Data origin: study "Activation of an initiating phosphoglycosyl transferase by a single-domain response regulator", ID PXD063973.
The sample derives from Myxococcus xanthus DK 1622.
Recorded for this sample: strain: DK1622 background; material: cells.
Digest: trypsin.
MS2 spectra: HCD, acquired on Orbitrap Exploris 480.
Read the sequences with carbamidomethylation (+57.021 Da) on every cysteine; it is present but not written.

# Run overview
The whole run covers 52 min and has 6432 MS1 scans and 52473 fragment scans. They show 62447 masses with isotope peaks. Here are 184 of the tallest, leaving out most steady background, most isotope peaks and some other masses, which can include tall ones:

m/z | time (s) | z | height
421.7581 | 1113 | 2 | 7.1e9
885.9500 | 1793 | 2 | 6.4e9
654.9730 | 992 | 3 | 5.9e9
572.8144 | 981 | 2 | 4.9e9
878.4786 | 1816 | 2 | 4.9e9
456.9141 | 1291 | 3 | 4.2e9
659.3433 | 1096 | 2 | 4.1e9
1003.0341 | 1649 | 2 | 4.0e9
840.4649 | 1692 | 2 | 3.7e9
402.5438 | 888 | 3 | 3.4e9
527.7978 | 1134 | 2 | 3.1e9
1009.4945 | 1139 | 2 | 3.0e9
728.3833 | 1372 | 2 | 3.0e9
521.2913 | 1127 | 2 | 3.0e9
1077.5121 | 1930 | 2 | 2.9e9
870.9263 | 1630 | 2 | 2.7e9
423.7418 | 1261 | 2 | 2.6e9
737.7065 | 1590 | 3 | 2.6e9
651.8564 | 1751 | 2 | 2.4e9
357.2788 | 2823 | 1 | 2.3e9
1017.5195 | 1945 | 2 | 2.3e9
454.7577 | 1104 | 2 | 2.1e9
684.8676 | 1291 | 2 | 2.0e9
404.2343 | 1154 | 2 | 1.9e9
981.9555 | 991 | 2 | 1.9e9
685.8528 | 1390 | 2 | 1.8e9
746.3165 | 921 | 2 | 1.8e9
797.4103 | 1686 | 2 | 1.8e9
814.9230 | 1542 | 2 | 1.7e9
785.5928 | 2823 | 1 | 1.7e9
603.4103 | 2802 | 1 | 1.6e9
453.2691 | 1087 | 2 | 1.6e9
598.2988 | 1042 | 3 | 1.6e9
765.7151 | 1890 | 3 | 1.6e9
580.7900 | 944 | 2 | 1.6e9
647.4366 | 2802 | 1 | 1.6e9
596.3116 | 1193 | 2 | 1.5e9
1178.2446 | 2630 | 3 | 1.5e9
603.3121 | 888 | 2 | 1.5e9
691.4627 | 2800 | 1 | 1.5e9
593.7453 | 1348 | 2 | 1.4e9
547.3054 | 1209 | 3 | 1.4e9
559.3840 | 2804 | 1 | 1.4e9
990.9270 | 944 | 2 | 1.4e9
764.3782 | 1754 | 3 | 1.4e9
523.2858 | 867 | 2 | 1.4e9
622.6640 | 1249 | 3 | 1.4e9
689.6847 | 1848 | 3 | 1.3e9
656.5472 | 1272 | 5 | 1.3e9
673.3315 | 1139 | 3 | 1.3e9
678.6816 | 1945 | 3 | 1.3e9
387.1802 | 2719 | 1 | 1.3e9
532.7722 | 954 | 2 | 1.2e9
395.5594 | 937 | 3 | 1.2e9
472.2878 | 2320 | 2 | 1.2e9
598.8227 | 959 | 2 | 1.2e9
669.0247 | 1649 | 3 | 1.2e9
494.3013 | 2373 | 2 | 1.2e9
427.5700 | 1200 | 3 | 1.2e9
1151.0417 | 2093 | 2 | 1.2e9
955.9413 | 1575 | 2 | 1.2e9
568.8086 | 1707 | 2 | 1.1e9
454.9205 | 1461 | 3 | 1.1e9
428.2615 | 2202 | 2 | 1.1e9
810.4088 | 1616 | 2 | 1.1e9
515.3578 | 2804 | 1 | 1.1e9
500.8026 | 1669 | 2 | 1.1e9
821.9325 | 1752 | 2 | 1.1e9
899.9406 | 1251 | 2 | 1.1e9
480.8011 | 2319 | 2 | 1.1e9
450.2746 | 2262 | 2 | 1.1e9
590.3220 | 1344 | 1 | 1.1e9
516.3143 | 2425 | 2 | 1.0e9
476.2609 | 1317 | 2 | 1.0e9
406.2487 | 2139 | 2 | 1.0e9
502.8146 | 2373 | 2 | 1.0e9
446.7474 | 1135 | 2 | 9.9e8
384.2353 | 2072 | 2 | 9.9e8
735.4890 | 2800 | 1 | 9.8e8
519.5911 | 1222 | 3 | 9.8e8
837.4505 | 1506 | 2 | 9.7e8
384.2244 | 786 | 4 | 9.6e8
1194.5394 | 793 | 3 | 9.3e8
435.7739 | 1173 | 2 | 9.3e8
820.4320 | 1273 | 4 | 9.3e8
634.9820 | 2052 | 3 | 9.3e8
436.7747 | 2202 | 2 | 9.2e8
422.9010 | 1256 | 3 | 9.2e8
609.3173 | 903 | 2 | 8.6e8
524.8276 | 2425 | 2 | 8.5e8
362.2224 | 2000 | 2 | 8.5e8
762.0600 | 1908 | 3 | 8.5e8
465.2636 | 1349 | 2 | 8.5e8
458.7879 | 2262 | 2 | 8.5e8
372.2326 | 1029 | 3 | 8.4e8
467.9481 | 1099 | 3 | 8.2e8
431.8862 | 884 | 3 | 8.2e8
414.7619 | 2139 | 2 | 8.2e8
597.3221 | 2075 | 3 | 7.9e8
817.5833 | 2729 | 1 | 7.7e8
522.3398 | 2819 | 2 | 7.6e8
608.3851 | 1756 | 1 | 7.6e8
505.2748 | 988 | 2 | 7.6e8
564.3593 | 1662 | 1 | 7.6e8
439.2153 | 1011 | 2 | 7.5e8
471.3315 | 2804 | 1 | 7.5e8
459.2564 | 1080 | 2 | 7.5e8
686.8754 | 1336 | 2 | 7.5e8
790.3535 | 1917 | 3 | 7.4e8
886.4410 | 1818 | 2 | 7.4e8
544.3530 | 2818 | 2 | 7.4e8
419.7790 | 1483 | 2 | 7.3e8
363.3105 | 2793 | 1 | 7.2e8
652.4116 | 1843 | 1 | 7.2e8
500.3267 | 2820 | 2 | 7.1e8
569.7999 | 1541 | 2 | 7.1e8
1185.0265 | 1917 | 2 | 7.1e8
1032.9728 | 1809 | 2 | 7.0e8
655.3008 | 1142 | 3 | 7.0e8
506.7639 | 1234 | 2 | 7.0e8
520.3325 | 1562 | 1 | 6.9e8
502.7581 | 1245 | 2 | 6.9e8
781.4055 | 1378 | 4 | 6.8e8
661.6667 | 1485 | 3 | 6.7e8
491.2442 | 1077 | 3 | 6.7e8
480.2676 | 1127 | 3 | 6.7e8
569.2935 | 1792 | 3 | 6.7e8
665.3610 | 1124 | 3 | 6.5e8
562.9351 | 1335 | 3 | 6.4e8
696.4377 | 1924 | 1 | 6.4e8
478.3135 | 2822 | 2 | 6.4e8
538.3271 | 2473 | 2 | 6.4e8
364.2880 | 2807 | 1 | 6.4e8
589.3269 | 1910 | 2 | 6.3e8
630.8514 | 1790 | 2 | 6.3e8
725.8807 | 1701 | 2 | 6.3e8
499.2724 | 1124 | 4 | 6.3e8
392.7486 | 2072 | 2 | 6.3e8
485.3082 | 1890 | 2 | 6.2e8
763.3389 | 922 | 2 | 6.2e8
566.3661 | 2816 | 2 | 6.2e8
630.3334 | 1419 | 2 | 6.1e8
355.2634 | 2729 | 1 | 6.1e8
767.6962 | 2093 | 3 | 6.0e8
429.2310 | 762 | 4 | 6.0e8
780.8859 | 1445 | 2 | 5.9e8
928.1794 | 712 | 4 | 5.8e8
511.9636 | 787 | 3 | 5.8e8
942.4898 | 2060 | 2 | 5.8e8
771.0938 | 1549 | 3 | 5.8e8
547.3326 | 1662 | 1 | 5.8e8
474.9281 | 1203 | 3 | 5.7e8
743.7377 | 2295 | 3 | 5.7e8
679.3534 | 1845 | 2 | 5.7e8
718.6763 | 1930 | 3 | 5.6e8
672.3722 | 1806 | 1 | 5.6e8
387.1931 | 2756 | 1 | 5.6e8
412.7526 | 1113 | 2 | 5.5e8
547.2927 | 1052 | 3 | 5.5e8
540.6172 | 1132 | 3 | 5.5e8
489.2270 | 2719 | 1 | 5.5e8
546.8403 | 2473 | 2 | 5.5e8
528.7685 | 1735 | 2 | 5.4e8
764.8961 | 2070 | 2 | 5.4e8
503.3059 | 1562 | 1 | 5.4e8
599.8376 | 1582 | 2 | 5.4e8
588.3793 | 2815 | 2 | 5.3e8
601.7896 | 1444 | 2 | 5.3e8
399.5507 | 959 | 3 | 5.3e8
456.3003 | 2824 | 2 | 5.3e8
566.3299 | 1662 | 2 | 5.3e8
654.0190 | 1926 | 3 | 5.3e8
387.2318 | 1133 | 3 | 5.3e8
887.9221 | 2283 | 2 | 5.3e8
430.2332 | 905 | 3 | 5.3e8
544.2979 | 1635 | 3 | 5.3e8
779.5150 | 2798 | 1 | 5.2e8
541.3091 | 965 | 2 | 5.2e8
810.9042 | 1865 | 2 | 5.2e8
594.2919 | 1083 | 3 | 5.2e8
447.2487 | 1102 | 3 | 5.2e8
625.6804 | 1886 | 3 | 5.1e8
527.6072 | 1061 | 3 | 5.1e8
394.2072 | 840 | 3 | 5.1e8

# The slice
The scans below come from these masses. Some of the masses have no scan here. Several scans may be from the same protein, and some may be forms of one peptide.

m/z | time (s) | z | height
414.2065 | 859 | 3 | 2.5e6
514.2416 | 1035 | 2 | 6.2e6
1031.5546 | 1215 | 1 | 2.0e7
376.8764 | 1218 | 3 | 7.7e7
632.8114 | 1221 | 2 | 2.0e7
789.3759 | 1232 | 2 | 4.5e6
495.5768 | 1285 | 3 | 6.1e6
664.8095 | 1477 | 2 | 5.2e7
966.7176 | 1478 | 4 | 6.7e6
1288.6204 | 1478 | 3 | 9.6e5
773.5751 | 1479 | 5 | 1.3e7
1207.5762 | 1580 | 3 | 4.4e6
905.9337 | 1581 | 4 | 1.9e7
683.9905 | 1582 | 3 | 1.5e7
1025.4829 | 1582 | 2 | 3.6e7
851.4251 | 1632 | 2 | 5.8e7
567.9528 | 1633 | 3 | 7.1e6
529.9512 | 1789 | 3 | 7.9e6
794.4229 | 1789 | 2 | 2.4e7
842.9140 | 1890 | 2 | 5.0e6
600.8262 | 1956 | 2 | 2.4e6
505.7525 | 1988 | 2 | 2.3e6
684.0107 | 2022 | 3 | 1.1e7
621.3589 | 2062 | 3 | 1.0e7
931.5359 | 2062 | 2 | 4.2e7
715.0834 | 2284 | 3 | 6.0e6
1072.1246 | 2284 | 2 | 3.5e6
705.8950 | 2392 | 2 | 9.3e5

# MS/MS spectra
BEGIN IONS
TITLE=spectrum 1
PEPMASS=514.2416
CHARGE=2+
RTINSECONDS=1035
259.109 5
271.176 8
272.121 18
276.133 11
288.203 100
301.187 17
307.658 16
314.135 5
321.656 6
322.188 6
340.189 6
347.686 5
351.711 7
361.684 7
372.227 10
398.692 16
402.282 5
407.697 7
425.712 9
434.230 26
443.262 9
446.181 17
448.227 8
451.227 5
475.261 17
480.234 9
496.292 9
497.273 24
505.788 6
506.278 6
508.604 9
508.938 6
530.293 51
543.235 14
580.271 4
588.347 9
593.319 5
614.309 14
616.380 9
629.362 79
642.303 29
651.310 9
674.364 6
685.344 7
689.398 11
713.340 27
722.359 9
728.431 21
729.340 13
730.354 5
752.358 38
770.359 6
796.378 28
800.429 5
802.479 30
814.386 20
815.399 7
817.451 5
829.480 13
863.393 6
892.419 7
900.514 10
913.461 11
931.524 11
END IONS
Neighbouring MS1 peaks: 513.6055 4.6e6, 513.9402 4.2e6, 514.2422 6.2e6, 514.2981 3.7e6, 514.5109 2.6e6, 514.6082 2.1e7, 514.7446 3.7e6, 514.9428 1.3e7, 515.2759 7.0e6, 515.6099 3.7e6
First choice: FQTAEEFR
Reliability: 90%
Alternative assignments: none close
Explained peaks:
322.188	y2 +FR
451.227	y3 +E
580.271	y4 +E
651.310	y5 +A
752.358	y6 +T
276.133	b2 +FQ
448.227	b4 +TA
863.393	y7-NH3
259.109	b2-NH3
Probable second peptide in the scan: HRADLEQTLSNVR/3 at m/z 513.61, with y4 475.261, b4 480.234, y5 588.347, b5 593.319, y6 689.398, b6 722.359, y7 817.451

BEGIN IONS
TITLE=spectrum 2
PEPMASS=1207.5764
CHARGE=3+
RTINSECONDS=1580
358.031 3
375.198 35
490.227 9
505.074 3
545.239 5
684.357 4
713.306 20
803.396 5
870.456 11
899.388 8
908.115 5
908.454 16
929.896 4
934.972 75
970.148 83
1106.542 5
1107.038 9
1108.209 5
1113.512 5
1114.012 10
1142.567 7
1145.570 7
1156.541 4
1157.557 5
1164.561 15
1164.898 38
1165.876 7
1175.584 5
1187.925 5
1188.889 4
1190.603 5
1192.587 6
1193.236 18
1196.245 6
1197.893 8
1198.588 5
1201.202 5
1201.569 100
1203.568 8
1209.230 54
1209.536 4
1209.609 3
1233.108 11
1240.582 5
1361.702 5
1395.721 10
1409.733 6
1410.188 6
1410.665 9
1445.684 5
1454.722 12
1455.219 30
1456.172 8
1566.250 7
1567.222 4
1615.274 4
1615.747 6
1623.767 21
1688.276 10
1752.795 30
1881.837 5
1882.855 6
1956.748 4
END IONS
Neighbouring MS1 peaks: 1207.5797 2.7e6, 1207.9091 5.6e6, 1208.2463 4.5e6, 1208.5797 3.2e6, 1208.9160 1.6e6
First choice: EGGGPVTDGETRPGVPMDESTRPGVPIEALEDEAR
Reliability: 90%
Alternative assignments: none close
Explained peaks:
375.198	y3 +EAR
490.227	y4 +D
803.396	y7 +ALE
1142.567	y10 +PIE
1395.721	y13 +PGV
870.456	y16++ +STR
934.972	y17++ +E
1106.542	y20++ +PMD
1233.108	y23++ +PGV
1361.702	y25++ +TR
1454.722	y27++ +GE
1164.561	y34+++
713.306	b8
899.388	b10 +GE
1156.541	b12 +TR
1752.795	b18
1881.837	b19 +E
1113.512	b22++ +STR
1566.250	b31++
1623.767	b32++ +D
1688.276	b33++ +E
1175.584	y22-H2O++
1445.684	y27-H2O++
1615.274	b32-NH3++
1201.569	p-H2O+++
1107.038	y20++ M+1
1114.012	b22++ M+1
1164.898	y34+++ M+1
1455.219	y27++ M+1
1882.855	b19 M+1

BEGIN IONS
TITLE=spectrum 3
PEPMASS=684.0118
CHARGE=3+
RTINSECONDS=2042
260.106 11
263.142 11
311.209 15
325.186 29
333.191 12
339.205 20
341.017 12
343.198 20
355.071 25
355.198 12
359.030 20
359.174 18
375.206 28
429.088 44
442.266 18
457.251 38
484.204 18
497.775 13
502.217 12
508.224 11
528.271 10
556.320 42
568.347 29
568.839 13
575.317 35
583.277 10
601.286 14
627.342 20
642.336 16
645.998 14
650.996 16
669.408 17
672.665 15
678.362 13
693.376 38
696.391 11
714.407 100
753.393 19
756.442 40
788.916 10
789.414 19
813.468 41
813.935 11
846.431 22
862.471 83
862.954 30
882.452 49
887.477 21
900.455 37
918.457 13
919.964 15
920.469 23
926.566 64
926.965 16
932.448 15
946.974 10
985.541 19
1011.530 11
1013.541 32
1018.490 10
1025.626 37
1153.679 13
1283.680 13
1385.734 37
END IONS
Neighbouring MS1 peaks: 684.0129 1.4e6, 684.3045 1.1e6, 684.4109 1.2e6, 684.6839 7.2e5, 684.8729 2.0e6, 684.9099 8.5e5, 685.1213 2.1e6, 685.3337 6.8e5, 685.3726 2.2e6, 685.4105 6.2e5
First choice: NPFDGVHPGELMSLVANPR
Reliability: 99%
Alternative assignments: none close
Explained peaks:
457.251	y4
556.320	y5 +V
669.408	y6 +L
756.442	y7 +S
887.477	y8 +M
1283.680	y12
642.336	y12++
788.916	y15++ +GVH
846.431	y16++ +D
919.964	y17++ +F
645.998	y18+++ +P
359.174	b3 +NPF
920.469	y17++ M+1
Probable second peptide in the scan: LTQVLVPLLEDK/2 at m/z 684.41, with b3 343.198, b4 442.266, y6 714.407, y7 813.468, y9 1025.626, y10 1153.679

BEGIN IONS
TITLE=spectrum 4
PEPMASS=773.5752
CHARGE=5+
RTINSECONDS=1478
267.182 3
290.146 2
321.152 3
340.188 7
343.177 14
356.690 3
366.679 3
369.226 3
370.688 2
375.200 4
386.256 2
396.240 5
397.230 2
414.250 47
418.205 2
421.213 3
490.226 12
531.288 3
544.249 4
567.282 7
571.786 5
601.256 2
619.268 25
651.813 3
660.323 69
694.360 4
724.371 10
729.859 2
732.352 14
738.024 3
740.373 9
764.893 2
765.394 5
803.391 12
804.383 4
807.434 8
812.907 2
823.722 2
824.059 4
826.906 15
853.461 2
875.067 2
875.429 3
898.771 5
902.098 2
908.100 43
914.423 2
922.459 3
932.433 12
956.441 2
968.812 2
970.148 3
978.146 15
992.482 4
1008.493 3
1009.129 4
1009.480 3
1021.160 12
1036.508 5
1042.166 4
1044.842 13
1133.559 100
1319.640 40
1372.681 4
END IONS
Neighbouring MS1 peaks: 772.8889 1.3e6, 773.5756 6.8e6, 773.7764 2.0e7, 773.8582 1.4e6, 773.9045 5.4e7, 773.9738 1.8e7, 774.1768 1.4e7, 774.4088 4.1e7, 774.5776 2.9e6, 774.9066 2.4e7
Against scan 2, the neutral mass is about 243.13 Da heavier. The peaks in common include scan 2's y3, y4 and y7. Shifted by that mass: scan 2's b8 to 956.441 (b10 here).
First choice: SREGGGPVTDGETRPGVPMDESTRPGVPIEALEDEAR
Reliability: 90%
Alternative assignments: none close
Explained peaks:
375.200	y3 +EAR
490.226	y4 +D
619.268	y5 +E
732.352	y6 +L
366.679	y6++
803.391	y7 +A
932.433	y8 +E
571.786	y10++ +PI
992.482	y18++
738.024	y20+++ +PM
970.148	y27+++
1008.493	y28+++ +D
1042.166	y29+++ +T
544.249	b6
321.152	b7++ +P
740.373	b8 +V
370.688	b8++
421.213	b9++ +T
956.441	b10 +D
826.906	b17++
875.429	b18++ +P
823.722	b24+++
875.067	b26+++ +PG
908.100	b27+++ +V
978.146	b29+++ +PI
1021.160	b30+++ +E
1044.842	b31+++ +A
601.256	y5-H2O
914.423	y8-H2O
340.188	int PIE
824.059	b24+++ M+1

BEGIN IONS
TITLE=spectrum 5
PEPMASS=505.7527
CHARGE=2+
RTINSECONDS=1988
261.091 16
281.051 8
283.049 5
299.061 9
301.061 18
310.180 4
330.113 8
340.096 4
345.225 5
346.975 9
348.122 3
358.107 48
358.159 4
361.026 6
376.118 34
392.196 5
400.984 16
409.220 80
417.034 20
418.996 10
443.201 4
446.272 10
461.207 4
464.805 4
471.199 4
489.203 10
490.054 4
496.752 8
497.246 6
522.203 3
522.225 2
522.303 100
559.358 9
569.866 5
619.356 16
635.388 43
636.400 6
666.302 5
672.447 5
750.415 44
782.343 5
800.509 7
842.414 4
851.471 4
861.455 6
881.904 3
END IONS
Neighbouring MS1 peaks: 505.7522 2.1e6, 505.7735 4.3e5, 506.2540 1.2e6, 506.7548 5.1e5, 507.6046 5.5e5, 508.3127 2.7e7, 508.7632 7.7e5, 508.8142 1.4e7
First choice: not identified

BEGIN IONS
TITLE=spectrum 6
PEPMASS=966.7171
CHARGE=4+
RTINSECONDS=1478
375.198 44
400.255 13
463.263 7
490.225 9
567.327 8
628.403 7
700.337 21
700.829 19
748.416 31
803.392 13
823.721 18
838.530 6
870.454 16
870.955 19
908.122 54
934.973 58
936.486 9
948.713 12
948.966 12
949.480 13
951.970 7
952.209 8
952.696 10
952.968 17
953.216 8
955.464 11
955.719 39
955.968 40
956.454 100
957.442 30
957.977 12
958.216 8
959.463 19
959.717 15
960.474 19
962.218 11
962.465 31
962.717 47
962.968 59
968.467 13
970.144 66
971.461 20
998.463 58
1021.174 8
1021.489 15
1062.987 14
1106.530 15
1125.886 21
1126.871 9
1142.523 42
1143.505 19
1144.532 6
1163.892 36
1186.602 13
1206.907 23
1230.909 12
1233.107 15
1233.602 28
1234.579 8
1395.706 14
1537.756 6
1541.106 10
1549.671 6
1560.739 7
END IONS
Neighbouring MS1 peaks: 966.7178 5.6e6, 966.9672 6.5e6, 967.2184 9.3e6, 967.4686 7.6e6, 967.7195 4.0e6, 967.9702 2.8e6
Same neutral mass as scan 4, in a different charge state and at about the same time. Recurring here: scan 4's b10, b24+++, b30+++, y3, y4, y7 and y27+++.
First choice: SREGGGPVTDGETRPGVPMDESTRPGVPIEALEDEAR
Reliability: 90%
Alternative assignments: none close
Explained peaks:
375.198	y3 +EAR
490.225	y4 +D
803.392	y7 +ALE
1395.706	y13
870.454	y16++ +STR
934.973	y17++ +E
1106.530	y20++ +PMD
1233.107	y23++ +PGV
908.122	y25+++ +TR
970.144	y27+++ +GE
956.454	b10
1142.523	b12 +GE
700.337	b14++ +TR
998.463	b20++
1062.987	b21++ +E
823.721	b24+++ +STR
1021.174	b30+++
1163.892	b34+++
1206.907	b35+++ +E
962.218	p-H2O++++
962.465	p-NH3++++
870.955	y16++ M+1
962.717	p-NH3++++ M+1
962.968	p-NH3++++ M+2
1233.602	y23++ M+1

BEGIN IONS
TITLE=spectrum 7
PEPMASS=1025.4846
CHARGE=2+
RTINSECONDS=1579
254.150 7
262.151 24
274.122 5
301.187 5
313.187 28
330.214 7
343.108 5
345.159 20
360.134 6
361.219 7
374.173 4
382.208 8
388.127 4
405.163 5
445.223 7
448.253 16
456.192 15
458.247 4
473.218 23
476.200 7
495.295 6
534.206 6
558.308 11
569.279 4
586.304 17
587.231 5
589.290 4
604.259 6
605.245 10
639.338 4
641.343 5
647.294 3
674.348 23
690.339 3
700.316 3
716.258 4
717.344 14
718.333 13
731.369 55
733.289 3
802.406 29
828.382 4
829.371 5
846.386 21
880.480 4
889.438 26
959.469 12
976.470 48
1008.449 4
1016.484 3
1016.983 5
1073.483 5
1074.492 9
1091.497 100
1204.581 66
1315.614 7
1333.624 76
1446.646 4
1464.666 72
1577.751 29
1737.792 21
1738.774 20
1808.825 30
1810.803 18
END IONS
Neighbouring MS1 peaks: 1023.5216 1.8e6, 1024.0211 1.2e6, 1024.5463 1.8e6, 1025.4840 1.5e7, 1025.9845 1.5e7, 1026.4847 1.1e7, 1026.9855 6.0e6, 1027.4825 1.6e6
First choice: LQACLMEIDSSAGPESVSR
Reliability: 99%
Alternative assignments: none close
Explained peaks:
262.151	y2 +SR
361.219	y3 +V
448.253	y4 +S
674.348	y6 +PE
731.369	y7 +G
802.406	y8 +A
889.438	y9 +S
445.223	y9++
976.470	y10 +S
1091.497	y11 +D
1204.581	y12 +I
1333.624	y13 +E
1464.666	y14 +M
1577.751	y15 +L
1737.792	y16 +C
1808.825	y17 +A
313.187	b3 +LQA
473.218	b4 +C
586.304	b5 +L
717.344	b6 +M
846.386	b7 +E
959.469	b8 +I
1074.492	b9 +D
1073.483	y11-H2O
1315.614	y13-H2O
1446.646	y14-H2O
456.192	b4-NH3
569.279	b5-NH3
700.316	b6-NH3
828.382	b7-H2O
558.308	a5
1016.484	p-H2O++
274.122	int CL
345.159	int ACL
360.134	int QAC
374.173	int LME
405.163	int CLM
476.200	int ACLM
534.206	int CLME
1016.983	p-H2O++ M+1

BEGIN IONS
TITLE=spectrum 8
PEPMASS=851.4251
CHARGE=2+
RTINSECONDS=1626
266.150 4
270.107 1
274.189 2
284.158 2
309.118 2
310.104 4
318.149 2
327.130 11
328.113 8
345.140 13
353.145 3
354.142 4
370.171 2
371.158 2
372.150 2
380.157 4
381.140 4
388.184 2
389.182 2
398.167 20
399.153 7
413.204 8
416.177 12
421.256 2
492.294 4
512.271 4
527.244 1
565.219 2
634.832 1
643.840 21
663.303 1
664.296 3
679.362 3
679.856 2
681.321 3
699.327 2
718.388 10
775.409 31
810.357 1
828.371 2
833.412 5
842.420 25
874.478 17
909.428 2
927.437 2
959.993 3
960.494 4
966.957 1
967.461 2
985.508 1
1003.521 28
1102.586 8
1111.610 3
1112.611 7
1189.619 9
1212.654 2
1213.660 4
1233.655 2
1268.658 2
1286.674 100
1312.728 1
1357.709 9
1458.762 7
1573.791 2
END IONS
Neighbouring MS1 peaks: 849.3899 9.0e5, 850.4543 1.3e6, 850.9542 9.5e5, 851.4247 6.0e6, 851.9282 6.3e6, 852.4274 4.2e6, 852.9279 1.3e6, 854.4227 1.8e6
First choice: QDTAPSVEVGPEAFVR
Reliability: 99%
Alternative assignments: none close
Explained peaks:
274.189	y2 +VR
421.256	y3 +F
492.294	y4 +A
718.388	y6 +PE
775.409	y7 +G
874.478	y8 +V
1003.521	y9 +E
1102.586	y10 +V
1189.619	y11 +S
1286.674	y12 +P
643.840	y12++
1357.709	y13 +A
679.362	y13++
1458.762	y14 +T
1573.791	y15 +D
345.140	b3 +QDT
416.177	b4 +A
699.327	b7 +PSV
828.371	b8 +E
927.437	b9 +V
985.508	y9-H2O
1268.658	y12-H2O
634.832	y12-H2O++
327.130	b3-H2O
328.113	b3-NH3
398.167	b4-H2O
399.153	b4-NH3
681.321	b7-H2O
810.357	b8-H2O
909.428	b9-H2O
388.184	a4
842.420	p-H2O++
266.150	int PSV-H2O
284.158	int PSV
413.204	int PSVE
512.271	int PSVEV

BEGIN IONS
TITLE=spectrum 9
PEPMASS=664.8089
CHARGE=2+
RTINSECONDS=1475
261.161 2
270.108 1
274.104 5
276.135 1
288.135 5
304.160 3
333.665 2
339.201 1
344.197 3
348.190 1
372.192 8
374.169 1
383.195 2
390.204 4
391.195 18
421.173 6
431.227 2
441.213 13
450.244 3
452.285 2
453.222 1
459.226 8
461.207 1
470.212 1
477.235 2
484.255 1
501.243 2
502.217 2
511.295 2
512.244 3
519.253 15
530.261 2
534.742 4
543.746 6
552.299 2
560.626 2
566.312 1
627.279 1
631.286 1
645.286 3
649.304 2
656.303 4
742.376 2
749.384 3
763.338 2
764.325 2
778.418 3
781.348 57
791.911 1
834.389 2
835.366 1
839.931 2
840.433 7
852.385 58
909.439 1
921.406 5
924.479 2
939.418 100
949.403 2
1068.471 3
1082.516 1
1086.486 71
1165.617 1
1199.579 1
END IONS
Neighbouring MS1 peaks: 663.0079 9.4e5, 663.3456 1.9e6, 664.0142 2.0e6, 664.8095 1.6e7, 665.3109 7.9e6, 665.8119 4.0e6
First choice: ELFSADFQSER
Reliability: 99%
Alternative assignments: none close
Explained peaks:
304.160	y2 +ER
391.195	y3 +S
519.253	y4 +Q
333.665	y5++ +F
781.348	y6 +D
852.385	y7 +A
939.418	y8 +S
470.212	y8++
1086.486	y9 +F
543.746	y9++
1199.579	y10 +L
390.204	b3 +ELF
477.235	b4 +S
374.169	y3-NH3
501.243	y4-H2O
763.338	y6-H2O
764.325	y6-NH3
835.366	y7-NH3
461.207	y8-H2O++
1068.471	y9-H2O
534.742	y9-H2O++
372.192	b3-H2O
459.226	b4-H2O
530.261	b5-H2O
645.286	b6-H2O
921.406	b8-NH3
656.303	p-NH3++
261.161	int LF
274.104	int SAD
276.135	int FQ
348.190	int LFS
421.173	int FSAD

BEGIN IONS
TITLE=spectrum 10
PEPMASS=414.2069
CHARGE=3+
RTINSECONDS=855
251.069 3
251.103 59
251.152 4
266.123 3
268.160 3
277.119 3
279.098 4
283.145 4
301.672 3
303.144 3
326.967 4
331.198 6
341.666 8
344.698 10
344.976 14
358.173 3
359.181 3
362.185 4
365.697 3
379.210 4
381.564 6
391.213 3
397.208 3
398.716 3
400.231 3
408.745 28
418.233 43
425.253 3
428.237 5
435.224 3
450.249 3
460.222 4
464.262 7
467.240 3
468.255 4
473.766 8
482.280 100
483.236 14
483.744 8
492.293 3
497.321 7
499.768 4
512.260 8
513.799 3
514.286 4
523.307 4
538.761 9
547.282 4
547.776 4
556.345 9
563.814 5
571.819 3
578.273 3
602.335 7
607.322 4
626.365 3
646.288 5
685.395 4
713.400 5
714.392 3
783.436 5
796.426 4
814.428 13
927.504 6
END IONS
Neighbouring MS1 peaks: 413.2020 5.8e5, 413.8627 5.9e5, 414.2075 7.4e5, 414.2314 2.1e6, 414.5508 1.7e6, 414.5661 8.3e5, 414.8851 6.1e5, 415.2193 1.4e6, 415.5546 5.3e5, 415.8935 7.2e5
First choice: FQTAEEFRGR
Reliability: 45%
Alternative assignments: none close
Explained peaks:
268.160	y4++
397.208	y6++ +EE
483.236	y8++ +TA
547.282	y9++ +Q
538.761	y9-NH3++

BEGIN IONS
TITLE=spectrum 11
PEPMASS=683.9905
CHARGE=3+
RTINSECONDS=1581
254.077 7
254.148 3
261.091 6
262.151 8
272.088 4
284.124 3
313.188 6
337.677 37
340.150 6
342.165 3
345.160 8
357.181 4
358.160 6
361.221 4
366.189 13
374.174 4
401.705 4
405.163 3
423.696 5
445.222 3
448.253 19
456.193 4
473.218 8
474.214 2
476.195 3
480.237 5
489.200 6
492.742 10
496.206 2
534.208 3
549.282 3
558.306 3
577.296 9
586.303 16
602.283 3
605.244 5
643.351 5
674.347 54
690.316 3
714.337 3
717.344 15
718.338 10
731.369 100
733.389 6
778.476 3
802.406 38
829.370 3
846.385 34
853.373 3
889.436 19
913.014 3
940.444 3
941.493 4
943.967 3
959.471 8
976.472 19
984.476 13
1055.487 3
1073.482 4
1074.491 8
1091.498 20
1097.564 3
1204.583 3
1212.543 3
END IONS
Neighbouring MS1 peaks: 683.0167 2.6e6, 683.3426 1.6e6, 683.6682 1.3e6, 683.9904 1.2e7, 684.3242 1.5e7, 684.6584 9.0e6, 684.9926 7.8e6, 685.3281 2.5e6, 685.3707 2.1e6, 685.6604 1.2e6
The same neutral mass as scan 7, at another charge and at about the same time. Shared peaks include that scan's y6, y7, y8, y9, y9++, y10, y11 and y12.
First choice: LQACLMEIDSSAGPESVSR
Reliability: 99%
Alternative assignments: none close
Explained peaks:
262.151	y2 +SR
361.221	y3 +V
448.253	y4 +S
577.296	y5 +E
674.347	y6 +P
337.677	y6++
731.369	y7 +G
366.189	y7++
802.406	y8 +A
401.705	y8++
889.436	y9 +S
445.222	y9++
976.472	y10 +S
1091.498	y11 +D
1204.583	y12 +I
313.188	b3 +LQA
473.218	b4 +C
586.303	b5 +L
717.344	b6 +M
846.385	b7 +E
959.471	b8 +I
1074.491	b9 +D
714.337	y7-NH3
357.181	y7-H2O++
1073.482	y11-H2O
456.193	b4-NH3
558.306	a5
261.091	int ME
284.124	int GPE
340.150	int EID-H2O
345.160	int ACL
358.160	int EID
374.174	int LME
405.163	int CLM
489.200	int MEID
534.208	int CLME
Probable second peptide in the scan: YGGEEFAVVLPEDGPDKAR/3 at m/z 683.67, with y6 643.351, b8 853.373, y9 984.476, y10 1097.564

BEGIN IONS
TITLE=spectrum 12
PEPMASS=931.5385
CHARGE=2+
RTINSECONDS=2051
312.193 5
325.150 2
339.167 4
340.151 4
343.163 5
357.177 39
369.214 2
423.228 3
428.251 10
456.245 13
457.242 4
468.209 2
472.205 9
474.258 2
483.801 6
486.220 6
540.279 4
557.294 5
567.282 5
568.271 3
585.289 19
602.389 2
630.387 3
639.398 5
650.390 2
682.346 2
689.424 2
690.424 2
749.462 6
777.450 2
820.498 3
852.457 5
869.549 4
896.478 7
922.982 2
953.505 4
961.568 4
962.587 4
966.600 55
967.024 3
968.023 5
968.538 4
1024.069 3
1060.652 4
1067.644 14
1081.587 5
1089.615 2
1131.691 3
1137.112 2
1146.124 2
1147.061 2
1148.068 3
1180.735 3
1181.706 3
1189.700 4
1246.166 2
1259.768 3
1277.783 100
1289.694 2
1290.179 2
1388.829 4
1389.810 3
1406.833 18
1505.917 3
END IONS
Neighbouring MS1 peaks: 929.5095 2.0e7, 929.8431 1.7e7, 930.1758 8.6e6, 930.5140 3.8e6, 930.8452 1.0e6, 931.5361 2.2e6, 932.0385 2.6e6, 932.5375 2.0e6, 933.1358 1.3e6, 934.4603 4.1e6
First choice: LDQVEPLTPPAVTALVAK
Reliability: 90%
Alternative assignments: none close
Explained peaks:
602.389	y6
869.549	y9 +PAV
966.600	y10 +P
483.801	y10++
1067.644	y11 +T
1180.735	y12 +L
1277.783	y13 +P
639.398	y13++
1406.833	y14 +E
1505.917	y15 +V
357.177	b3 +LDQ
456.245	b4 +V
585.289	b5 +E
682.346	b6 +P
896.478	b8 +LT
1259.768	y13-H2O
630.387	y13-H2O++
1388.829	y14-H2O
1389.810	y14-NH3
339.167	b3-H2O
340.151	b3-NH3
567.282	b5-H2O
568.271	b5-NH3
428.251	a4
557.294	a5
312.193	int PLT
343.163	int DQV
369.214	int PAVT
472.205	int DQVE

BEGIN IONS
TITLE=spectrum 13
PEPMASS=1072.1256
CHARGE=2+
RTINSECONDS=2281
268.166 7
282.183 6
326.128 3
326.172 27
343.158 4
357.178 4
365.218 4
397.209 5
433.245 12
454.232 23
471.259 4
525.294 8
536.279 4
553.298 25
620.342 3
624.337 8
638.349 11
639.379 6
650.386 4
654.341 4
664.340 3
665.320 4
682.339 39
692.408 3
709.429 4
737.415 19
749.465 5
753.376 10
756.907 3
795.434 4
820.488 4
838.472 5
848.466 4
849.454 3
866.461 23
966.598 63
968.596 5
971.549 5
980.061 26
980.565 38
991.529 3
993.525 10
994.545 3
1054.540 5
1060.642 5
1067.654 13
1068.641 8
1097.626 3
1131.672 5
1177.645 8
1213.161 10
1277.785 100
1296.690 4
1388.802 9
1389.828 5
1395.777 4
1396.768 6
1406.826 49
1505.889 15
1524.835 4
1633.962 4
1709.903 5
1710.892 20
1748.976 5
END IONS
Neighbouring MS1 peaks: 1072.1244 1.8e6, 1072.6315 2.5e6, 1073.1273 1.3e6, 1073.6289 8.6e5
Against scan 12, the neutral mass is about 281.17 Da heavier. Shared peaks include scan 12's y10, y11, y13, y14 and y15. Shifted by that mass: that scan's b3 to 638.349 (b6 here), b4 to 737.415 (b7 here), b5 to 866.461 (b8 here), b8 to 1177.645 (b11 here).
First choice: IAPLDQVEPLTPPAVTALVAK
Reliability: 90%
Alternative assignments: none close
Explained peaks:
966.598	y10
1067.654	y11 +T
1277.785	y13 +PL
1406.826	y14 +E
1505.889	y15 +V
1633.962	y16 +Q
1748.976	y17 +D
980.061	y19++ +PL
282.183	b3 +IAP
638.349	b6 +LDQ
737.415	b7 +V
866.461	b8 +E
1177.645	b11 +PLT
1388.802	y14-H2O
971.549	y19-NH3++
620.342	b6-H2O
1524.835	b15-NH3
838.472	a8
268.166	int PAV
326.172	int PLD
357.178	int LDQ
365.218	int PPAV
397.209	int APLD
454.232	int PLDQ
553.298	int PLDQV
682.339	int PLDQVE
980.565	y19++ M+1

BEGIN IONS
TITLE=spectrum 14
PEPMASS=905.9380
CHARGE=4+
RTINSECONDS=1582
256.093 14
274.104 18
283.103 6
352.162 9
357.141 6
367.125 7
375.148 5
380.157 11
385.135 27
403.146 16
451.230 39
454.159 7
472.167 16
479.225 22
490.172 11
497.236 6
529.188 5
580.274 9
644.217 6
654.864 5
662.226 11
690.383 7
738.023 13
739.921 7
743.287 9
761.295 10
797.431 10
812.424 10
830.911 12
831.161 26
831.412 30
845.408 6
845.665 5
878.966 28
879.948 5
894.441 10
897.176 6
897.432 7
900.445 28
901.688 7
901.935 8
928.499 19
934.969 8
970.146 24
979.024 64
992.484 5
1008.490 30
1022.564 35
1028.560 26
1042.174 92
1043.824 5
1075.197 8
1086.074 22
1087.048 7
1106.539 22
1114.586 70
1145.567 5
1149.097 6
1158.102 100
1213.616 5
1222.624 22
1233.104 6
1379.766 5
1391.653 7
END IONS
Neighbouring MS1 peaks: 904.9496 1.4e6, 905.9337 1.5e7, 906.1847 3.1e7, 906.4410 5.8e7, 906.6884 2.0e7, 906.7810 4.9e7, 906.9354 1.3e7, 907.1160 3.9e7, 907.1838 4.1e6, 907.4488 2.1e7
The same neutral mass as scan 2, in a different charge state and at about the same time. Recurring here: that scan's y17++, y20++ and y23++.
First choice: EGGGPVTDGETRPGVPMDESTRPGVPIEALEDEAR
Reliability: 90%
Alternative assignments: none close
Explained peaks:
934.969	y17++
992.484	y18++ +D
1106.539	y20++ +PM
738.023	y20+++
1233.104	y23++ +PGV
970.146	y27+++
1008.490	y28+++ +D
1042.174	y29+++ +T
1075.197	y30+++ +V
1145.567	y33+++ +GGP
497.236	b6
283.103	b4-H2O
380.157	b5-H2O
479.225	b6-H2O
580.274	b7-H2O
1391.653	b15-H2O
901.688	p-NH3++++
256.093	int TDG-H2O
274.104	int TDG
403.146	int TDGE
901.935	p-NH3++++ M+1

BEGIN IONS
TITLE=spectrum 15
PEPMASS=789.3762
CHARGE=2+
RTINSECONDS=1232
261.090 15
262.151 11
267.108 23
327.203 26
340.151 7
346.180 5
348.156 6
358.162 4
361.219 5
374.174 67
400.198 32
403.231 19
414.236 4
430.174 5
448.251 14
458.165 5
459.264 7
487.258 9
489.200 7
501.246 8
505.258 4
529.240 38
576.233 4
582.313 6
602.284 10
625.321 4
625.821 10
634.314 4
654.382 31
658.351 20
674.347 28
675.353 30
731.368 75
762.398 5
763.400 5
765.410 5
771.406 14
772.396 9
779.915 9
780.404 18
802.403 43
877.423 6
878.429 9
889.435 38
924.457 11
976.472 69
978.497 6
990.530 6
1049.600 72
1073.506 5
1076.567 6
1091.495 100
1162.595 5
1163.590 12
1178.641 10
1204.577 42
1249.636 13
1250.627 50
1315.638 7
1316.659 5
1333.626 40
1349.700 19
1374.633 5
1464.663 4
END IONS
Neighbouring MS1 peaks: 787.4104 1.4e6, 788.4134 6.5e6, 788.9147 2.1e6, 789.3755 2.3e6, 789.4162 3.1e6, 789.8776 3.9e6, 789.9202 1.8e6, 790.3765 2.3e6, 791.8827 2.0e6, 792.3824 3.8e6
Compared with scan 11, this peptide measures about 472.21 Da lighter. Recurring here: that scan's y4, y6, y7, y8, y9, y10, y11 and y12. Moved by the same mass: that scan's b7 to 374.174 (b3 here), b8 to 487.258 (b4 here), b9 to 602.284 (b5 here).
First choice: LMEIDSSAGPESVSR
Reliability: 99%
Alternative assignments: none close
Explained peaks:
262.151	y2 +SR
361.219	y3 +V
448.251	y4 +S
674.347	y6 +PE
731.368	y7 +G
802.403	y8 +A
889.435	y9 +S
976.472	y10 +S
1091.495	y11 +D
1204.577	y12 +I
1333.626	y13 +E
1464.663	y14 +M
374.174	b3 +LME
487.258	b4 +I
602.284	b5 +D
346.180	a3
459.264	a4
261.090	int ME
340.151	int EID-H2O
358.162	int EID
489.200	int MEID

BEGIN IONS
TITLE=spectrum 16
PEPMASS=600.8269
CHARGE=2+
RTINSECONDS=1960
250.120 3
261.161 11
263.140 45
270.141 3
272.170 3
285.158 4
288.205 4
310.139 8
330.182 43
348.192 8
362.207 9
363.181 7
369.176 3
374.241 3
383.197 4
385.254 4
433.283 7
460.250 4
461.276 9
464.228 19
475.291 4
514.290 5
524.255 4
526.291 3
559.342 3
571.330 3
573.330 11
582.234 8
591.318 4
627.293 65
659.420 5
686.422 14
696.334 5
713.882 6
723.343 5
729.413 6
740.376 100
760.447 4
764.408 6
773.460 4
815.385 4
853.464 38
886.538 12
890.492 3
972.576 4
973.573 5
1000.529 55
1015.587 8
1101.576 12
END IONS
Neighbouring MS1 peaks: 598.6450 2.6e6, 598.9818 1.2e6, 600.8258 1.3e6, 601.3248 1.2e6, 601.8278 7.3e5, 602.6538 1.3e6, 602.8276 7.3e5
First choice: VTFILYTMGR
Reliability: 99%
Alternative assignments: none close
Explained peaks:
363.181	y3 +MGR
464.228	y4 +T
627.293	y5 +Y
740.376	y6 +L
853.464	y7 +I
1000.529	y8 +F
1101.576	y9 +T
348.192	b3 +VTF
461.276	b4 +I
723.343	y6-NH3
330.182	b3-H2O
433.283	a4
261.161	int FI
362.207	int TFI
374.241	int FIL
475.291	int TFIL

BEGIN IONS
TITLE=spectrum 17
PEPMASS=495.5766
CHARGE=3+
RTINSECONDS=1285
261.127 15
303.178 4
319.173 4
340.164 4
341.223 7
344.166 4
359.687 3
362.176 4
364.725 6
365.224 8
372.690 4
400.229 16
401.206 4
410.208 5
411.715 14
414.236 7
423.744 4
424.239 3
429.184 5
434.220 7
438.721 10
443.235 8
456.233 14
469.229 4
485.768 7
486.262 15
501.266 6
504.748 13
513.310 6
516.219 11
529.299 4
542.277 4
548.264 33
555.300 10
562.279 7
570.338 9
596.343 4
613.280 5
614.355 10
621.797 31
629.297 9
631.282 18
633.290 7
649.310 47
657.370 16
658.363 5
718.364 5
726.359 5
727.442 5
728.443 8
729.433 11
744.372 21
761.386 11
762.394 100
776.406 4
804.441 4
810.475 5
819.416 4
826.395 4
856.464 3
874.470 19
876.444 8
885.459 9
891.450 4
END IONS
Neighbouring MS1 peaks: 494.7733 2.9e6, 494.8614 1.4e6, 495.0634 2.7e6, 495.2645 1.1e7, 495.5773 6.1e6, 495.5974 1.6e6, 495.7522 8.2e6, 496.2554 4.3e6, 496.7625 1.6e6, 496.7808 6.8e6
First choice: ELFSADFQSERR
Reliability: 90%
Alternative assignments: none close
Explained peaks:
411.715	y6++
469.229	y7++ +D
504.748	y8++ +A
621.797	y10++ +FS
443.235	y3-NH3
613.280	y10-NH3++

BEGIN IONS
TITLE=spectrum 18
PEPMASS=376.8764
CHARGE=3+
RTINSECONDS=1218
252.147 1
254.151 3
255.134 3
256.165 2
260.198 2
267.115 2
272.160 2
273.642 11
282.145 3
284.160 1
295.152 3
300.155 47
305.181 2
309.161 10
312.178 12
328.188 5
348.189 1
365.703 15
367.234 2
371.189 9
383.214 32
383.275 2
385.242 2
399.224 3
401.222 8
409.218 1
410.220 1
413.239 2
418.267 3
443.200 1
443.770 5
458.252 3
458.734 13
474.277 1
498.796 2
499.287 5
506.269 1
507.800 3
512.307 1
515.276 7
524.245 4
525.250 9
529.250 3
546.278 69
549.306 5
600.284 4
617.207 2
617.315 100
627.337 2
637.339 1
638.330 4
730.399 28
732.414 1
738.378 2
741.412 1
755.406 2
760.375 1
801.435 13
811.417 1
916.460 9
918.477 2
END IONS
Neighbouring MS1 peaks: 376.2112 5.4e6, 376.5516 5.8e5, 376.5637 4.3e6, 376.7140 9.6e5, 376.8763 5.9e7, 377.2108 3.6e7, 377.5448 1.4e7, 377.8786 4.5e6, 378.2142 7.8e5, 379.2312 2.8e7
First choice: VLDALAYAHR
Reliability: 99%
Alternative assignments: none close
Explained peaks:
312.178	y2 +HR
383.214	y3 +A
546.278	y4 +Y
273.642	y4++
617.315	y5 +A
309.161	y5++
730.399	y6 +L
365.703	y6++
801.435	y7 +A
401.222	y7++
916.460	y8 +D
458.734	y8++
515.276	y9++ +L
328.188	b3 +VLD
399.224	b4 +A
512.307	b5 +L
295.152	y2-NH3
529.250	y4-NH3
600.284	y5-NH3
506.269	y9-H2O++
256.165	int ALA
300.155	int LDA
348.189	int LAY
413.239	int LDAL
443.200	int AYAH

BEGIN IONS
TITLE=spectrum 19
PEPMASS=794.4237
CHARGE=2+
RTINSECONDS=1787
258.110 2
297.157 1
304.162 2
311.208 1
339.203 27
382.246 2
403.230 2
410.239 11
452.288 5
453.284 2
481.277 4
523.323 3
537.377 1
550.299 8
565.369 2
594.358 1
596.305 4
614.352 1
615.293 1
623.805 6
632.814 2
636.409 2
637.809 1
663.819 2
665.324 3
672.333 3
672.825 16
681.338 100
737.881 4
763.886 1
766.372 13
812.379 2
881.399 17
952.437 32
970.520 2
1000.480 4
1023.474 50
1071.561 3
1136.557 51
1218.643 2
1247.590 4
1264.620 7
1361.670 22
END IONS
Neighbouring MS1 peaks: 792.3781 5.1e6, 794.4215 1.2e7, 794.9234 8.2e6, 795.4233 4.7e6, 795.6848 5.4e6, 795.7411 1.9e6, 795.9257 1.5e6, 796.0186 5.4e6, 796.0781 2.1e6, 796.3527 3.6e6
First choice: ILPQLAADTDFVER
Reliability: 99%
Alternative assignments: none close
Explained peaks:
304.162	y2 +ER
403.230	y3 +V
550.299	y4 +F
665.324	y5 +D
766.372	y6 +T
881.399	y7 +D
952.437	y8 +A
1023.474	y9 +A
1136.557	y10 +L
1264.620	y11 +Q
632.814	y11++
1361.670	y12 +P
681.338	y12++
737.881	y13++ +L
452.288	b4
565.369	b5 +L
636.409	b6 +A
1247.590	y11-NH3
623.805	y11-H2O++
672.333	y12-H2O++
672.825	y12-NH3++
537.377	a5
258.110	int AAD
339.203	int LPQ
410.239	int PQLA
481.277	int PQLAA
596.305	int PQLAAD

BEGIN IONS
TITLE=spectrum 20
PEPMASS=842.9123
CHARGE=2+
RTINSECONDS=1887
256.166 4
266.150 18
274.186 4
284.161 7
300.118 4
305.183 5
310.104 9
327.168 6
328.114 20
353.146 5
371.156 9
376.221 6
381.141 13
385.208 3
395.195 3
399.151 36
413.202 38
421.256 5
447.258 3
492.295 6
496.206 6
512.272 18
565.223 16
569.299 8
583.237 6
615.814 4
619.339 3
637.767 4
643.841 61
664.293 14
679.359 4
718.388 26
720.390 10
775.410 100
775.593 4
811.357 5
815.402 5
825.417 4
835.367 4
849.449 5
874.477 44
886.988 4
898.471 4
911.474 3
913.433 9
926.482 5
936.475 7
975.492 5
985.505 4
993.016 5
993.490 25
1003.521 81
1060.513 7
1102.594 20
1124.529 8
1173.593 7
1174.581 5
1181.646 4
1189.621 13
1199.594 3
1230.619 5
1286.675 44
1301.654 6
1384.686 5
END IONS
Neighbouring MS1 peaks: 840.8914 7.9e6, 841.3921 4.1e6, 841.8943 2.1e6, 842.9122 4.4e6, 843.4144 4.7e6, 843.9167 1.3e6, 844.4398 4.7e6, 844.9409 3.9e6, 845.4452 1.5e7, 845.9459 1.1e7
Against scan 8, this peptide measures about 17.03 Da lighter. The peaks in common include that scan's y7, y8, y9, y10, y11, y12, y12++ and y13++. Shifted by that mass: scan 8's b3 to 328.114, b4 to 399.151.
First choice: [Gln->pyro-Glu]-QDTAPSVEVGPEAFVR
Reliability: 99%
Alternative assignments: none close
Explained peaks:
274.186	y2 +VR
421.256	y3 +F
492.295	y4 +A
718.388	y6 +PE
775.410	y7 +G
874.477	y8 +V
1003.521	y9 +E
1102.594	y10 +V
1189.621	y11 +S
1286.675	y12 +P
643.841	y12++
679.359	y13++ +A
328.114	b3 +[Gln->pyro-Glu]-QDT
399.151	b4 +A
496.206	b5 +P
583.237	b6 +S
985.505	y9-H2O
310.104	b3-H2O
381.141	b4-H2O
565.223	b6-H2O
664.293	b7-H2O
300.118	a3
371.156	a4
266.150	int PSV-H2O
284.161	int PSV
385.208	int VEVG
413.202	int PSVE
512.272	int PSVEV

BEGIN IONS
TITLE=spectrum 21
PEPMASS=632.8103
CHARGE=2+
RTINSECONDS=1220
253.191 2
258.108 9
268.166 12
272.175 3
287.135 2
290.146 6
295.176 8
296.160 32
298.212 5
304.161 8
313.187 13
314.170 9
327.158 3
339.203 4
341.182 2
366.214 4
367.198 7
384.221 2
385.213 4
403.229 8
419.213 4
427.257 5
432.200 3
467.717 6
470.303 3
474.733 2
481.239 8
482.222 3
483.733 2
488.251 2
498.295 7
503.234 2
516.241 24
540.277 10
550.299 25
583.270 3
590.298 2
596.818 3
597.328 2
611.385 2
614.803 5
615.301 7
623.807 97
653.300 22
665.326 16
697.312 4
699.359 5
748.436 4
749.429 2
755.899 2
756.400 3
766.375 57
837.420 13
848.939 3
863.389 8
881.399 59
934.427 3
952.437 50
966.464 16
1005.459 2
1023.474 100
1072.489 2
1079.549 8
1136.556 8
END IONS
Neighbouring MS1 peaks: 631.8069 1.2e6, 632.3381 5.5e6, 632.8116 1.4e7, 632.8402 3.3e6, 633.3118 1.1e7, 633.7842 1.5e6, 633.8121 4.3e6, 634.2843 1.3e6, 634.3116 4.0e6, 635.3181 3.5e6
Against scan 19, the neutral mass is about 323.23 Da lighter. Shared peaks include scan 19's y3, y4, y5, y6, y7, y8, y9 and y10. Shifted by that mass: scan 19's b6 to 313.187 (b3 here).
First choice: QLAADTDFVER
Reliability: 99%
Alternative assignments: none close
Explained peaks:
304.161	y2 +ER
403.229	y3 +V
550.299	y4 +F
665.326	y5 +D
766.375	y6 +T
881.399	y7 +D
952.437	y8 +A
1023.474	y9 +A
1136.556	y10 +L
313.187	b3 +QLA
384.221	b4 +A
287.135	y2-NH3
863.389	y7-H2O
432.200	y7-H2O++
934.427	y8-H2O
467.717	y8-H2O++
1005.459	y9-H2O
503.234	y9-H2O++
295.176	b3-H2O
296.160	b3-NH3
366.214	b4-H2O
367.198	b4-NH3
481.239	b5-H2O
482.222	b5-NH3
583.270	b6-NH3
697.312	b7-H2O
1072.489	b10-H2O
623.807	p-H2O++
258.108	int AAD

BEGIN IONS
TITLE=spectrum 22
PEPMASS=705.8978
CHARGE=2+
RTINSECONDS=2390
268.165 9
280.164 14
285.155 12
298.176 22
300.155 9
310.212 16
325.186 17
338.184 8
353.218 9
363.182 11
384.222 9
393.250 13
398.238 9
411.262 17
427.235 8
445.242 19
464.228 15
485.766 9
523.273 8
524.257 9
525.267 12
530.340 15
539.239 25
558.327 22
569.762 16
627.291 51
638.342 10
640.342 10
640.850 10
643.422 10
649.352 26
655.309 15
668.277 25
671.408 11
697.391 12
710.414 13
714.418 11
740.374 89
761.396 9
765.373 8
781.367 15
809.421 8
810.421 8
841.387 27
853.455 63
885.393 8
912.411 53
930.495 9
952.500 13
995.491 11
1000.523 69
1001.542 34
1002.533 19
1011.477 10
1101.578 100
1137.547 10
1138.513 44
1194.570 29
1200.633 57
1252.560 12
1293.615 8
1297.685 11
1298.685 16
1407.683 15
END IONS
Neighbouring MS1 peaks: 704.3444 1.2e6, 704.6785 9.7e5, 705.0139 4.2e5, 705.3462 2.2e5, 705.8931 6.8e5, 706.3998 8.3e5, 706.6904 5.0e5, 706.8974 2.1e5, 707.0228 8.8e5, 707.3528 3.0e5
Compared with scan 16, this peptide measures about 210.14 Da heavier. Shared peaks include that scan's y3, y4, y5, y6, y7, y8 and y9. Moved by the same mass: that scan's b3 to 558.327 (b5 here), b4 to 671.408 (b6 here).
First choice: LPVTFILYTMGR
Reliability: 99%
Alternative assignments: none close
Explained peaks:
363.182	y3 +MGR
464.228	y4 +T
627.291	y5 +Y
740.374	y6 +L
853.455	y7 +I
427.235	y7++
1000.523	y8 +F
1101.578	y9 +T
1200.633	y10 +V
1297.685	y11 +P
649.352	y11++
310.212	b3 +LPV
411.262	b4 +T
558.327	b5 +F
671.408	b6 +I
640.342	y11-H2O++
640.850	y11-NH3++
393.250	b4-H2O
697.391	p-NH3++
280.164	int PVT-H2O
298.176	int PVT
445.242	int PVTF
1298.685	y11 M+1

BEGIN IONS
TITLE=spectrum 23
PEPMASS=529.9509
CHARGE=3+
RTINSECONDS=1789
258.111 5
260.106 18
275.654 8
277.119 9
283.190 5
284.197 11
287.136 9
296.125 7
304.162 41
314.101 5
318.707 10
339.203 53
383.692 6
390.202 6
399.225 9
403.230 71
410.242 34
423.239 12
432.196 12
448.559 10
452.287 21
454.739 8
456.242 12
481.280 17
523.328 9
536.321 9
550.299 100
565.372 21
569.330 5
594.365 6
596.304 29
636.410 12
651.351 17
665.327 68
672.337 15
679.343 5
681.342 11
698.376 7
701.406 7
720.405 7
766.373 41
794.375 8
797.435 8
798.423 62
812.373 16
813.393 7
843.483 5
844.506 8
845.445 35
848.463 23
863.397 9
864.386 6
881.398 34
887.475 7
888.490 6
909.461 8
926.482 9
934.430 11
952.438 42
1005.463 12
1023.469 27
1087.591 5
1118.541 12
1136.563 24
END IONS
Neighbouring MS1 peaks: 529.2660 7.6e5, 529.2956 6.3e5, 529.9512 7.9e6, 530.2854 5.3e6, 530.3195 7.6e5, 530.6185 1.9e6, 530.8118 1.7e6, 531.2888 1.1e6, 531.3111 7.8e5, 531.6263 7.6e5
Same neutral mass as scan 19, in a different charge state and at about the same time. Recurring here: that scan's y4, y5, y6, y7, y8, y9, y10 and y12++.
First choice: ILPQLAADTDFVER
Reliability: 99%
Alternative assignments: none close
Explained peaks:
304.162	y2 +ER
403.230	y3 +V
550.299	y4 +F
275.654	y4++
665.327	y5 +D
766.373	y6 +T
383.692	y6++
881.398	y7 +D
952.438	y8 +A
1023.469	y9 +A
1136.563	y10 +L
681.342	y12++ +PQ
452.287	b4
565.372	b5 +L
636.410	b6 +A
287.136	y2-NH3
863.397	y7-H2O
432.196	y7-H2O++
934.430	y8-H2O
1005.463	y9-H2O
1118.541	y10-H2O
672.337	y12-H2O++
258.111	int AAD
339.203	int LPQ
410.242	int PQLA
481.280	int PQLAA
596.304	int PQLAAD

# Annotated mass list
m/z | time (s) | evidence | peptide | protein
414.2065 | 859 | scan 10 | FQTAEEFRGR (only a guess) | Serine/threonine protein kinase (Q1CY31), if the peptide is right
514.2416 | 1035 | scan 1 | FQTAEEFR | Serine/threonine protein kinase (Q1CY31)
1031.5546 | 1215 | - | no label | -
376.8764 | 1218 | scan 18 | VLDALAYAHR | Serine/threonine protein kinase (Q1CY31)
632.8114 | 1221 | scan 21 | QLAADTDFVER | Serine/threonine protein kinase (Q1CY31)
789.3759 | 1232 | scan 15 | LMEIDSSAGPESVSR | Serine/threonine protein kinase (Q1CY31)
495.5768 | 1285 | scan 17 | ELFSADFQSERR | Serine/threonine protein kinase (Q1CY31)
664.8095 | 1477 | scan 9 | ELFSADFQSER | Serine/threonine protein kinase (Q1CY31)
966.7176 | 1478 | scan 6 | SREGGGPVTDGETRPGVPMDESTRPGVPIEALEDEAR | Serine/threonine protein kinase (Q1CY31)
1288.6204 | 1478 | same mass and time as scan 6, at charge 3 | SREGGGPVTDGETRPGVPMDESTRPGVPIEALEDEAR | Serine/threonine protein kinase (Q1CY31)
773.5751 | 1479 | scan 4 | SREGGGPVTDGETRPGVPMDESTRPGVPIEALEDEAR | Serine/threonine protein kinase (Q1CY31)
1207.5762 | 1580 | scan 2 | EGGGPVTDGETRPGVPMDESTRPGVPIEALEDEAR | Serine/threonine protein kinase (Q1CY31)
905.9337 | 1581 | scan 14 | EGGGPVTDGETRPGVPMDESTRPGVPIEALEDEAR | Serine/threonine protein kinase (Q1CY31)
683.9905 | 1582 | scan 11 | LQACLMEIDSSAGPESVSR | Serine/threonine protein kinase (Q1CY31)
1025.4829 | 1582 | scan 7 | LQACLMEIDSSAGPESVSR | Serine/threonine protein kinase (Q1CY31)
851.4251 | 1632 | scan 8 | QDTAPSVEVGPEAFVR | Serine/threonine protein kinase (Q1CY31)
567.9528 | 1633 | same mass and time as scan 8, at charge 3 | QDTAPSVEVGPEAFVR | Serine/threonine protein kinase (Q1CY31)
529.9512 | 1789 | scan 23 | ILPQLAADTDFVER | Serine/threonine protein kinase (Q1CY31)
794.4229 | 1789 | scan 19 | ILPQLAADTDFVER | Serine/threonine protein kinase (Q1CY31)
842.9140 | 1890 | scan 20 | [Gln->pyro-Glu]-QDTAPSVEVGPEAFVR | Serine/threonine protein kinase (Q1CY31)
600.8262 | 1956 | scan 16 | VTFILYTMGR | Serine/threonine protein kinase (Q1CY31)
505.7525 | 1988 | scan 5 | no label | -
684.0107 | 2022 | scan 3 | NPFDGVHPGELMSLVANPR | Serine/threonine protein kinase (Q1CY31)
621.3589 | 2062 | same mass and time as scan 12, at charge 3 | LDQVEPLTPPAVTALVAK | Serine/threonine protein kinase (Q1CY31)
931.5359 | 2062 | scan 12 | LDQVEPLTPPAVTALVAK | Serine/threonine protein kinase (Q1CY31)
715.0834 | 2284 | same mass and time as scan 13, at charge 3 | IAPLDQVEPLTPPAVTALVAK | Serine/threonine protein kinase (Q1CY31)
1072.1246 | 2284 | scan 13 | IAPLDQVEPLTPPAVTALVAK | Serine/threonine protein kinase (Q1CY31)
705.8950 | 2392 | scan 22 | LPVTFILYTMGR | Serine/threonine protein kinase (Q1CY31)

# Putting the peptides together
- Scans 1, 2, 3, 4, 6, 7, 8, 9, 11, 12, 13, 14, 15, 16, 17, 18, 19, 20, 21, 22 and 23: 16 peptides of Serine/threonine protein kinase (MXAN_6570, Q1CY31). These scans cover residues 73-86, 141-162, 251-290, 300-307, 310-328, 332-343, 401-437 and 443-458 of its 1243 residues. Scan 10 may belong here too.